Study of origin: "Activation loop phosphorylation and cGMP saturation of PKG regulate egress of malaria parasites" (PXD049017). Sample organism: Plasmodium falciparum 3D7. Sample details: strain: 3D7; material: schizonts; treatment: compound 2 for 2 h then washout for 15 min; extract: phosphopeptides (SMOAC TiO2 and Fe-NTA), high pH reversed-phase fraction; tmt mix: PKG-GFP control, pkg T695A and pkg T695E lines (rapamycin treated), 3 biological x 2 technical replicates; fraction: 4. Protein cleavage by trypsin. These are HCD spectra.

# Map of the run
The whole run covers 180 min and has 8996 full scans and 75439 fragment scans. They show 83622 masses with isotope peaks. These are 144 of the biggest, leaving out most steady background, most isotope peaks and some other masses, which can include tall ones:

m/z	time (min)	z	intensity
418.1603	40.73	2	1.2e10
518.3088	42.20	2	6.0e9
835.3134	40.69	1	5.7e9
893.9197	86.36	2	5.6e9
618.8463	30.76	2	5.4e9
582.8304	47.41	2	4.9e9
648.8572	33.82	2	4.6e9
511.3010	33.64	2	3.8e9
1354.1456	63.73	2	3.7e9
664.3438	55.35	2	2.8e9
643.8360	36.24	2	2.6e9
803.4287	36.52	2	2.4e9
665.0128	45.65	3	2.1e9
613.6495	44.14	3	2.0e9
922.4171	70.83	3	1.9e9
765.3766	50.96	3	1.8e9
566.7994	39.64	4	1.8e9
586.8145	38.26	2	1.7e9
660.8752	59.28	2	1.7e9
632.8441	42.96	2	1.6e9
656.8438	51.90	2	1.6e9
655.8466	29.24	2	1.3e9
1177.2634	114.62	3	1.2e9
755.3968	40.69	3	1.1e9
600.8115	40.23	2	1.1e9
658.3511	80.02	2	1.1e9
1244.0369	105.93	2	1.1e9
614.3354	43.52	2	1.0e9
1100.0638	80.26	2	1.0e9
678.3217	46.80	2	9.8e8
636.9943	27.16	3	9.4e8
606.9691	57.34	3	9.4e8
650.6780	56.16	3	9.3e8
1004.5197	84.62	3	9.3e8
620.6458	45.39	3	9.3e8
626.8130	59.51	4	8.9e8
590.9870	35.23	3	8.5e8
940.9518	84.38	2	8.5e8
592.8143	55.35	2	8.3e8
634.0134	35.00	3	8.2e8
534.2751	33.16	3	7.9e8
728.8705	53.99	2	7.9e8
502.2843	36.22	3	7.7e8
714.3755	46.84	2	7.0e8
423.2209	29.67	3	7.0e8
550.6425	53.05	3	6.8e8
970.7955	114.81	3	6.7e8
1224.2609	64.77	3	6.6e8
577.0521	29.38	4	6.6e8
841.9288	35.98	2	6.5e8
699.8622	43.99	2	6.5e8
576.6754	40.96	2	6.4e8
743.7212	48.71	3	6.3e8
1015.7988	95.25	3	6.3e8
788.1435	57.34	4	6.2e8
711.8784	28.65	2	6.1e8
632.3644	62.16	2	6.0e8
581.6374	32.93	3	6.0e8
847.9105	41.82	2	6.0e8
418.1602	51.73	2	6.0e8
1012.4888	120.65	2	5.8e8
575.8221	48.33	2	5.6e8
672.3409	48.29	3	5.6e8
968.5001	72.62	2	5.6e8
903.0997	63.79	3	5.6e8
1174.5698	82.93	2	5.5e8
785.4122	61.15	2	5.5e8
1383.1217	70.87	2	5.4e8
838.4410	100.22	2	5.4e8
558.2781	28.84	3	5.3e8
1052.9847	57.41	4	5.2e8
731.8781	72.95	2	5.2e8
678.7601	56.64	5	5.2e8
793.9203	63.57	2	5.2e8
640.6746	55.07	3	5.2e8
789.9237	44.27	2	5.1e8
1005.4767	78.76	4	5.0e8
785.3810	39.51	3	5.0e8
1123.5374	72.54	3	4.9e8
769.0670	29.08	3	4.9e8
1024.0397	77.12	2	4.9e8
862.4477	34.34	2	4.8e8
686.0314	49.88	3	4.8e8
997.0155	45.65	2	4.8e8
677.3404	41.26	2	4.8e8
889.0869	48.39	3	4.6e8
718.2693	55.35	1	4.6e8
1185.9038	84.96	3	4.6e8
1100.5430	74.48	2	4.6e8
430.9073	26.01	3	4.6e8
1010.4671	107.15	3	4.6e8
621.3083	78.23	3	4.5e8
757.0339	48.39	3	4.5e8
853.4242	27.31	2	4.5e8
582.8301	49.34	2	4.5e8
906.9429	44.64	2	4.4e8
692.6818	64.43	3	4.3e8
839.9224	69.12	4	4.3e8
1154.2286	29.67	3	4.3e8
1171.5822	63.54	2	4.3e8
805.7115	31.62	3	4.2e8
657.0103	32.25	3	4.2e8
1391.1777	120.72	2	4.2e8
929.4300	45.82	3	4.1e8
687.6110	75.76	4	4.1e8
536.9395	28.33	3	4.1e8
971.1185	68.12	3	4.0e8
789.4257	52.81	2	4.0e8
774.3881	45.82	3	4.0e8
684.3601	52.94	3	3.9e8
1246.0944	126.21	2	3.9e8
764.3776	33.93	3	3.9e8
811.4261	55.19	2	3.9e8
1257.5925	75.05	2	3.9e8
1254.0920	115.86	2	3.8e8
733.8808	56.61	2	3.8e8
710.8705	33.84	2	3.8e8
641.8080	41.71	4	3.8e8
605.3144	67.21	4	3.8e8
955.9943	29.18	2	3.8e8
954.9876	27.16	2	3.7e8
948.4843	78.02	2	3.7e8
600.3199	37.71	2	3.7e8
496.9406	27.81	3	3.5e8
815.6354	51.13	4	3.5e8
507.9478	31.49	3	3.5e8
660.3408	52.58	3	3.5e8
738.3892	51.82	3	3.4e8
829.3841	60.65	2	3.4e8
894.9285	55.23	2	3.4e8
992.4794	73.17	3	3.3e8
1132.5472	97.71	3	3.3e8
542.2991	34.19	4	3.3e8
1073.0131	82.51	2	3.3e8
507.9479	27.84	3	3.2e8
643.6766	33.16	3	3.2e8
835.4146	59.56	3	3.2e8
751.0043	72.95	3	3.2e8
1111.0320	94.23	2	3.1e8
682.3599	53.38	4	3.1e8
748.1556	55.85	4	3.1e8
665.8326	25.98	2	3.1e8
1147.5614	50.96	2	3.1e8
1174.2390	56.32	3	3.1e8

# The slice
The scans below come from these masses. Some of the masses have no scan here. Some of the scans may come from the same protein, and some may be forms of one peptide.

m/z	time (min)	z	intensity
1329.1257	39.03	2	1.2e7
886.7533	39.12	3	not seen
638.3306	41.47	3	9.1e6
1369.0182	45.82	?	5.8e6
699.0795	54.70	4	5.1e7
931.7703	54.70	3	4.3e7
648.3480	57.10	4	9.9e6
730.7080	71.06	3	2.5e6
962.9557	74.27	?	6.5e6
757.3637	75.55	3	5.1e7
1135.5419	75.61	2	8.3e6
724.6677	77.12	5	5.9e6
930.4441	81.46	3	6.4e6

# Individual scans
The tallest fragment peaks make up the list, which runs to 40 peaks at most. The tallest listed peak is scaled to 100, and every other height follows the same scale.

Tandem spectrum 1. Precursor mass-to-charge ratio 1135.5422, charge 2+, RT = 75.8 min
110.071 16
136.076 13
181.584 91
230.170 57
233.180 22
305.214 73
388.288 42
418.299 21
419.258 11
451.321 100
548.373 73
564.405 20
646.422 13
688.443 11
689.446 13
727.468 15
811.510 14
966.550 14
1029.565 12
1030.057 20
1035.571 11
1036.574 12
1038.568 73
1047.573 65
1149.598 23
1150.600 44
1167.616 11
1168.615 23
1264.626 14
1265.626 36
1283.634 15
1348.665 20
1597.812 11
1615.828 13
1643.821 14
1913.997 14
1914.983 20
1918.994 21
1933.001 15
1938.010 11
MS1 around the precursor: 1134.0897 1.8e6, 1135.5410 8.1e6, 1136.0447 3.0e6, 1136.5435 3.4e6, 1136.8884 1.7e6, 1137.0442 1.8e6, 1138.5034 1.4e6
Best match: (+304.21)-INRYNS(+79.97)DDT(+79.97)YIK(+304.21) - 0.95
Labelled peaks:
136.076: immonium Y
305.214: tag ion
418.299: b1
451.321: y1
564.405: y2
688.443: b3
727.468: y3
1149.598: b7-H3PO4
1264.626: b8-H3PO4

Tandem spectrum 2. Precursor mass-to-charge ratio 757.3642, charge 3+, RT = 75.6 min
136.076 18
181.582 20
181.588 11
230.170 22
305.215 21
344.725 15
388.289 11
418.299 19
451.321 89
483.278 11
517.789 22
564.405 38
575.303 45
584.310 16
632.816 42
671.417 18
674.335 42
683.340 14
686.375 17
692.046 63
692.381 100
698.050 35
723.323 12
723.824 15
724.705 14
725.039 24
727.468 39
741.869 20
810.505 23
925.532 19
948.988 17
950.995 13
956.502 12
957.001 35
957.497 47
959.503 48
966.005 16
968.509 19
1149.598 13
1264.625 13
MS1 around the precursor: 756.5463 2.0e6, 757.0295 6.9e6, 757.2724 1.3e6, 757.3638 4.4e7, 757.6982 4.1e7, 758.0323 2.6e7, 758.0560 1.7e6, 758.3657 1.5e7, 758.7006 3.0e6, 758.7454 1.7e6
The same neutral mass as scan 1, at another charge and at about the same time. Recurring here: that scan's b1, y1, y2 and y3.
Best match: (+304.21)-INRYNS(+79.97)DDT(+79.97)YIK(+304.21) - 0.99
Labelled peaks:
136.076: immonium Y
305.215: tag ion
344.725: b3^2
418.299: b1
451.321: y1
483.278: b5^2
517.789: b6-H3PO4^2
564.405: y2
575.303: b7-H3PO4^2
632.816: b8-H3PO4^2
671.417: b3-NH3
723.323: b9-H3PO4^2
723.824: b9-H3PO4^2 M+1
724.705: prec-H3PO4^3
725.039: prec-H3PO4^3 M+1
727.468: y3
810.505: y4-H3PO4
925.532: y5-H3PO4
1149.598: b7-H3PO4
1264.625: b8-H3PO4

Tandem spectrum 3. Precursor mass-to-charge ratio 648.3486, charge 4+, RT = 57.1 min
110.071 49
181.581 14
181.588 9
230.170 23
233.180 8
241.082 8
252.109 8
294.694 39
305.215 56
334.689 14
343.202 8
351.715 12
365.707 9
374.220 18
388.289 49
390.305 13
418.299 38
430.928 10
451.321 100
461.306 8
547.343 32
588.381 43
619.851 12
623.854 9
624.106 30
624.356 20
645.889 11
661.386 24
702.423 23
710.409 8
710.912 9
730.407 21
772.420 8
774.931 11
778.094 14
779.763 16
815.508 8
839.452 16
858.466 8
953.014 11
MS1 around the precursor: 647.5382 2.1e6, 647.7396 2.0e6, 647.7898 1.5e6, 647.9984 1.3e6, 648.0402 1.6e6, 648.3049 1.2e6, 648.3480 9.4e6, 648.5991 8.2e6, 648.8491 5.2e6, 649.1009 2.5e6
Best match: (+304.21)-IENS(+79.97)QK(+304.21)EEELNHK(+304.21) - 0.99
Labelled peaks:
110.071: immonium H
252.109: internal-NH
294.694: y2^2
305.215: tag ion
343.202: y3-NH3^2
351.715: y3^2
390.305: a1
418.299: b1
451.321: y1
547.343: b2
588.381: y2
623.854: prec-H3PO4^4
645.889: b6-H3PO4^2
661.386: b3
702.423: y3
710.409: b7-H3PO4^2
710.912: b7-H3PO4^2 M+1
730.407: b4-H3PO4
774.931: b8-H3PO4^2
815.508: y4
839.452: b9-H3PO4^2
858.466: b5-H3PO4
953.014: b11-H3PO4^2

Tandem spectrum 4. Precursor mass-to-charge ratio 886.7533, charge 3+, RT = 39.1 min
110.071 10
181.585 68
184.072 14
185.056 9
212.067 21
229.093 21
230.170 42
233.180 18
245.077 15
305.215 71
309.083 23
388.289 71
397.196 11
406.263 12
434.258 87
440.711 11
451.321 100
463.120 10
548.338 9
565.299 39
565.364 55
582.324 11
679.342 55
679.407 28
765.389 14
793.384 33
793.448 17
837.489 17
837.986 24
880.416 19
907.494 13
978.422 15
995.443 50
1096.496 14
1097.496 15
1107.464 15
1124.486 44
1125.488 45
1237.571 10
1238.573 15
Best match: (+304.21)-EMNNSDELNGNNNNNNNK(+304.21) picked at isotope +1 - 0.80; alternatively (+304.21)-EMNNSDELN(+0.98)GNNNNNNNK(+304.21) - 0.10
A deamidated peptide is hard to tell from a heavier isotope of the unmodified one.
Labelled peaks for the leading candidate:
229.093: internal-NN
245.077: internal-DE
305.215: tag ion
406.263: a1
434.258: b1
451.321: y1
548.338: y2-NH3
565.299: b2
565.364: y2
679.342: b3
679.407: y3
765.389: a4
793.384: b4
793.448: y4
880.416: b5
907.494: y5
978.422: b6-NH3
995.443: b6
1096.496: a7
1097.496: a7 M+1
1107.464: b7-NH3
1124.486: b7
1125.488: b7 M+1
1237.571: b8
1238.573: b8 M+1

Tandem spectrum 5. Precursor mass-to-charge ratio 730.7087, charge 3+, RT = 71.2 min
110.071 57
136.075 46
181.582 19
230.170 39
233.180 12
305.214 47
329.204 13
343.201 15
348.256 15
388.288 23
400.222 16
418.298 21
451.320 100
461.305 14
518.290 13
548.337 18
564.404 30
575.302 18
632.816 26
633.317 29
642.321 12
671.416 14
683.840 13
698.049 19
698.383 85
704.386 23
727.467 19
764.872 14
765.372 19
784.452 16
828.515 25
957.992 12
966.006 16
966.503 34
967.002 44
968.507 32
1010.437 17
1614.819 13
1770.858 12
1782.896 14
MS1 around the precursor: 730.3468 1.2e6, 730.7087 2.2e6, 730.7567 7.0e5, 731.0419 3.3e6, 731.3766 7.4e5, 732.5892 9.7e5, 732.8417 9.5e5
Compared with scan 1, this peptide measures about 79.97 Da lighter. Recurring here: scan 1's b1, y1, y2 and y3.
Best match: (+304.21)-INRYNS(+79.97)DDTYIK(+304.21) - 0.99
Labelled peaks:
136.075: immonium Y
305.214: tag ion
418.298: b1
451.320: y1
564.404: y2
575.302: b7-H3PO4^2
632.816: b8-H3PO4^2
633.317: b8-H3PO4^2 M+1
671.416: b3-NH3
698.049: prec-H3PO4^3
727.467: y3
764.872: b10-H3PO4^2
765.372: b10-H3PO4^2 M+1
828.515: y4

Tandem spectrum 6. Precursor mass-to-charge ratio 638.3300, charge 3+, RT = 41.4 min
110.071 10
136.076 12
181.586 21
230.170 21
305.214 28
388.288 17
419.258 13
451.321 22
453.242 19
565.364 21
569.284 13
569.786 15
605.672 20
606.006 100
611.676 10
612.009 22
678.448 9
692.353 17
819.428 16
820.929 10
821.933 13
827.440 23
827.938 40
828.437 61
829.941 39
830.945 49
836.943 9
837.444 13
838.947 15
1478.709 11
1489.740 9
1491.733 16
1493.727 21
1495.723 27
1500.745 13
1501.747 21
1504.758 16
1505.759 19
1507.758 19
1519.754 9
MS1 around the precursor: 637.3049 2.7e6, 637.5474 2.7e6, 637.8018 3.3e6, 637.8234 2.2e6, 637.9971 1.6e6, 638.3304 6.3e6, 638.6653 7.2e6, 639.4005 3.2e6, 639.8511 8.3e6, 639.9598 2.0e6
Best match: (+304.21)-NSQRDYS(+79.97)LNK(+304.21) - 0.90; alternatively (+304.21)-NSQRDY(+79.97)SLNK(+304.21) - 0.05
The doubt is over which residue is modified.
Labelled peaks for the leading candidate:
136.076: immonium Y
305.214: tag ion
419.258: b1
451.321: y1
453.242: b5^2
565.364: y2
569.284: b7-H3PO4^2
569.786: b7-H3PO4^2 M+1
605.672: prec-H3PO4^3
678.448: y3
827.440: y4-H2O

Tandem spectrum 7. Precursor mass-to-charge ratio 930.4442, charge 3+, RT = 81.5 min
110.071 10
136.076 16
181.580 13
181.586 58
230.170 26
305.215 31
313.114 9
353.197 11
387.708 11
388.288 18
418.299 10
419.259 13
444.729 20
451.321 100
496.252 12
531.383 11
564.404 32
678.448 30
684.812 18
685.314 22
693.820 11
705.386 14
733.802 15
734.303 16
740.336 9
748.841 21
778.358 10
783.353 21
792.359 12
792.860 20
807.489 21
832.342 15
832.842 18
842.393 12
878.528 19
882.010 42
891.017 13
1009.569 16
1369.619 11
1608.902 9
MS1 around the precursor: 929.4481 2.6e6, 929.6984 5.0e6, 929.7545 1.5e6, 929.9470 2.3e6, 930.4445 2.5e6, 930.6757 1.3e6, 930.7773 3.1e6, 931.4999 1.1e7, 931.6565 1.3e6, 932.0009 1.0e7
Best match: (+304.21)-REDS(+79.97)NMYADQSVMAENIK(+304.21) - 0.99
Labelled peaks:
136.076: immonium Y
305.215: tag ion
353.197: b3^2
387.708: b4-H3PO4^2
444.729: b5-H3PO4^2
451.321: y1
564.404: y2
678.448: y3
684.812: b9-H3PO4^2
685.314: b9-H3PO4^2 M+1
705.386: b3
733.802: b9^2
734.303: b9^2 M+1
748.841: b10-H3PO4^2
792.359: b11-H3PO4^2
792.860: b11-H3PO4^2 M+1
807.489: y4
832.342: b11-H2O^2
832.842: b11-NH3^2
878.528: y5
1009.569: y6

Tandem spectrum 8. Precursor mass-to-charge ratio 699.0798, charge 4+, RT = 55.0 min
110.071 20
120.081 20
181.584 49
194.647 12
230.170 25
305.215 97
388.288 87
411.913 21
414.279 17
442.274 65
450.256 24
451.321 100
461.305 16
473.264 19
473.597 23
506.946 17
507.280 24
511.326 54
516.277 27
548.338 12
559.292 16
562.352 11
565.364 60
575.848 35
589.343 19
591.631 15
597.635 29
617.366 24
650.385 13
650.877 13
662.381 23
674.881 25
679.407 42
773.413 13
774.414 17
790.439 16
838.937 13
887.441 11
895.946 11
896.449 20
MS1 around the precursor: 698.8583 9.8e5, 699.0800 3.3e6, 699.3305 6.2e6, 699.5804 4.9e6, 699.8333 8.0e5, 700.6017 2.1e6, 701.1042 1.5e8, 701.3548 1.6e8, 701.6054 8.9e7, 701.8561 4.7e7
Best match: (+304.21)-HFK(+304.21)ET(+79.97)DS(+79.97)EEDQNNK(+304.21) - 0.99
Labelled peaks:
110.071: immonium H
120.081: immonium F
305.215: tag ion
414.279: a1
442.274: b1
451.321: y1
511.326: b3^2
548.338: y2-NH3
562.352: internal-K(+304.21)E
565.364: y2
575.848: b4^2
589.343: b2
617.366: b5-H3PO4^2
662.381: y3-NH3
674.881: b6-H3PO4^2
679.407: y3
790.439: y4-NH3

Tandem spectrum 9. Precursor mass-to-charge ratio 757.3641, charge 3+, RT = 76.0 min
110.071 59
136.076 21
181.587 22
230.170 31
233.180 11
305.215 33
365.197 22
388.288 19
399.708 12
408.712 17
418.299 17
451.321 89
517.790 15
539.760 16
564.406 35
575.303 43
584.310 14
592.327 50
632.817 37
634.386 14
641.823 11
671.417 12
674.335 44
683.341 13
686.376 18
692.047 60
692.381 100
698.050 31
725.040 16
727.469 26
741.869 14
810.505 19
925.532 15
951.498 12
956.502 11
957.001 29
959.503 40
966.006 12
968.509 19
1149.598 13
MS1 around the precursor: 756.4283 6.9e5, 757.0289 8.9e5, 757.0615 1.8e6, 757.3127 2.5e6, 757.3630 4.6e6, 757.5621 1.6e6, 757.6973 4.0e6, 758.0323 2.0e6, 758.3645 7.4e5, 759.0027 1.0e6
Same precursor as scan 2 and at about the same time. The peaks in common include scan 2's b1, y1, y2 and y3.
Best match: (+304.21)-INRYNS(+79.97)DDT(+79.97)YIK(+304.21) - 0.99
Labelled peaks:
136.076: immonium Y
305.215: tag ion
418.299: b1
451.321: y1
517.790: b6-H3PO4^2
564.406: y2
575.303: b7-H3PO4^2
632.817: b8-H3PO4^2
671.417: b3-NH3
727.469: y3
810.505: y4-H3PO4
925.532: y5-H3PO4
1149.598: b7-H3PO4

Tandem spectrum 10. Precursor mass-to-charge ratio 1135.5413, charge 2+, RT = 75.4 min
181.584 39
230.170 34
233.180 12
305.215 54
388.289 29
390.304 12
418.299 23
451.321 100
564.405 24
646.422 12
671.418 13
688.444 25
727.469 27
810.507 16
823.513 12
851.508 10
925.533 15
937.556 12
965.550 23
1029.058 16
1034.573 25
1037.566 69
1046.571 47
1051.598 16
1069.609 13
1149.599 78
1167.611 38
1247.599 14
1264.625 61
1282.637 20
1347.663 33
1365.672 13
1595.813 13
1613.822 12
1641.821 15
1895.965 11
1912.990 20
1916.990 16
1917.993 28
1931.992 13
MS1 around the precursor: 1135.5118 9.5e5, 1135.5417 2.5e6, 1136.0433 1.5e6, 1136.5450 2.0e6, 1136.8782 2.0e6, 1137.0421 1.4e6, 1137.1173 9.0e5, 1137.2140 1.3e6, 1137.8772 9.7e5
Same precursor as scan 1 and at about the same time. The peaks in common include scan 1's b1, b3, y1, y2 and y3.
Best match: (+304.21)-INRYNS(+79.97)DDT(+79.97)YIK(+304.21) - 0.99
Labelled peaks:
305.215: tag ion
390.304: a1
418.299: b1
451.321: y1
564.405: y2
671.418: b3-NH3
688.444: b3
727.469: y3
810.507: y4-H3PO4
823.513: a4
851.508: b4
925.533: y5-H3PO4
937.556: a5
965.550: b5
1034.573: b6-H3PO4
1149.599: b7-H3PO4
1264.625: b8-H3PO4

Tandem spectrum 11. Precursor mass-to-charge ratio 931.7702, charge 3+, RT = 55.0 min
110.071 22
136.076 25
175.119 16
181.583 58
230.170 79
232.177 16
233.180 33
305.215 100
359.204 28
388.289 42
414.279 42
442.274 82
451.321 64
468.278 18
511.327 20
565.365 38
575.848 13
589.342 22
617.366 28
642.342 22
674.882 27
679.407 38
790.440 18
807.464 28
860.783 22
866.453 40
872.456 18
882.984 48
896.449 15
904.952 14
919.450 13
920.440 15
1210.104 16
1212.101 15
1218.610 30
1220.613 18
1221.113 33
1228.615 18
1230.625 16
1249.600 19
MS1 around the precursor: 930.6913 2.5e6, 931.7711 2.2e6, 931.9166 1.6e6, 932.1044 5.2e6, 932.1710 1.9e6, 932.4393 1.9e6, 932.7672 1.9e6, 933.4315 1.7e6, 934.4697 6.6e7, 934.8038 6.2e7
The same neutral mass as scan 8, in a different charge state and at about the same time. Recurring here: scan 8's b1, b2, b3^2, b4^2, y1, y2 and y3.
Best match: (+304.21)-HFK(+304.21)ET(+79.97)DS(+79.97)EEDQNNK(+304.21) - 0.99
Labelled peaks:
110.071: immonium H
305.215: tag ion
414.279: a1
442.274: b1
451.321: y1
511.327: b3^2
565.365: y2
575.848: b4^2
589.342: b2
617.366: b5-H3PO4^2
674.882: b6-H3PO4^2
679.407: y3
790.440: y4-NH3
807.464: y4
1249.600: y8-H3PO4

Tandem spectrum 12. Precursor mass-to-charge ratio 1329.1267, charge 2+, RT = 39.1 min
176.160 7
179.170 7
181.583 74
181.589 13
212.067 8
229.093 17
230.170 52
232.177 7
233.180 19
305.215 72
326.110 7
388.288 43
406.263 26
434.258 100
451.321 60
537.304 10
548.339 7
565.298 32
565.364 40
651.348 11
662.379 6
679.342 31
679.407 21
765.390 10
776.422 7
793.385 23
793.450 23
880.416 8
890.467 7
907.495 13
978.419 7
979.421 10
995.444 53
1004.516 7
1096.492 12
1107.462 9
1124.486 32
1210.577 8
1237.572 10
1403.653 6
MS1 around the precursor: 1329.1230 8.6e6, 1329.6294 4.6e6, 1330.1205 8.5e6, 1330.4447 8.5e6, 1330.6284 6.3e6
Best match: (+304.21)-EMNNSDELNGNNNNNNNK(+304.21) - 0.99
Labelled peaks:
229.093: internal-NN
305.215: tag ion
406.263: a1
434.258: b1
451.321: y1
537.304: a2
548.339: y2-NH3
565.298: b2
565.364: y2
651.348: a3
662.379: y3-NH3
679.342: b3
679.407: y3
765.390: a4
776.422: y4-NH3
793.385: b4
793.450: y4
880.416: b5
890.467: y5-NH3
907.495: y5
978.419: b6-NH3
995.444: b6
1004.516: y6-NH3
1096.492: a7
1107.462: b7-NH3
1124.486: b7
1237.572: b8
1403.653: y10-NH3

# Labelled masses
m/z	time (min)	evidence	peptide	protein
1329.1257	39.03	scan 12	(+304.21)-EMNNSDELNGNNNNNNNK(+304.21)	Ubiquitin carboxyl-terminal hydrolase 1, putative (Q8I296)
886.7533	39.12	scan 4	(+304.21)-EMNNSDELNGNNNNNNNK(+304.21) picked at isotope +1 (uncertain)	Ubiquitin carboxyl-terminal hydrolase 1, putative (Q8I296)
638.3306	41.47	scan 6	(+304.21)-NSQRDYS(+79.97)LNK(+304.21) (site uncertain)	Ubiquitin carboxyl-terminal hydrolase 1, putative (Q8I296)
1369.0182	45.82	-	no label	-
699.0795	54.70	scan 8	(+304.21)-HFK(+304.21)ET(+79.97)DS(+79.97)EEDQNNK(+304.21)	Ubiquitin carboxyl-terminal hydrolase 1, putative (Q8I296)
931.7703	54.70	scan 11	(+304.21)-HFK(+304.21)ET(+79.97)DS(+79.97)EEDQNNK(+304.21)	Ubiquitin carboxyl-terminal hydrolase 1, putative (Q8I296)
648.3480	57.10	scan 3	(+304.21)-IENS(+79.97)QK(+304.21)EEELNHK(+304.21)	Ubiquitin carboxyl-terminal hydrolase 1, putative (Q8I296)
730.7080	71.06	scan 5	(+304.21)-INRYNS(+79.97)DDTYIK(+304.21)	Ubiquitin carboxyl-terminal hydrolase 1, putative (Q8I296)
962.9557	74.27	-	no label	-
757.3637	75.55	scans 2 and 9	(+304.21)-INRYNS(+79.97)DDT(+79.97)YIK(+304.21)	Ubiquitin carboxyl-terminal hydrolase 1, putative (Q8I296)
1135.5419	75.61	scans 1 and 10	(+304.21)-INRYNS(+79.97)DDT(+79.97)YIK(+304.21)	Ubiquitin carboxyl-terminal hydrolase 1, putative (Q8I296)
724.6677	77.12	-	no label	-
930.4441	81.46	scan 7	(+304.21)-REDS(+79.97)NMYADQSVMAENIK(+304.21)	Ubiquitin carboxyl-terminal hydrolase 1, putative (Q8I296)

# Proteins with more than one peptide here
- Scans 1, 2, 3, 4, 5, 6, 7, 8, 9, 10, 11 and 12: 6 peptides of Ubiquitin carboxyl-terminal hydrolase 1, putative (PF3D7_0104300, Q8I296). These scans cover residues 1380-1389, 1406-1419, 1590-1602, 1667-1678, 1688-1705 and 1876-1893 of its 3499 residues.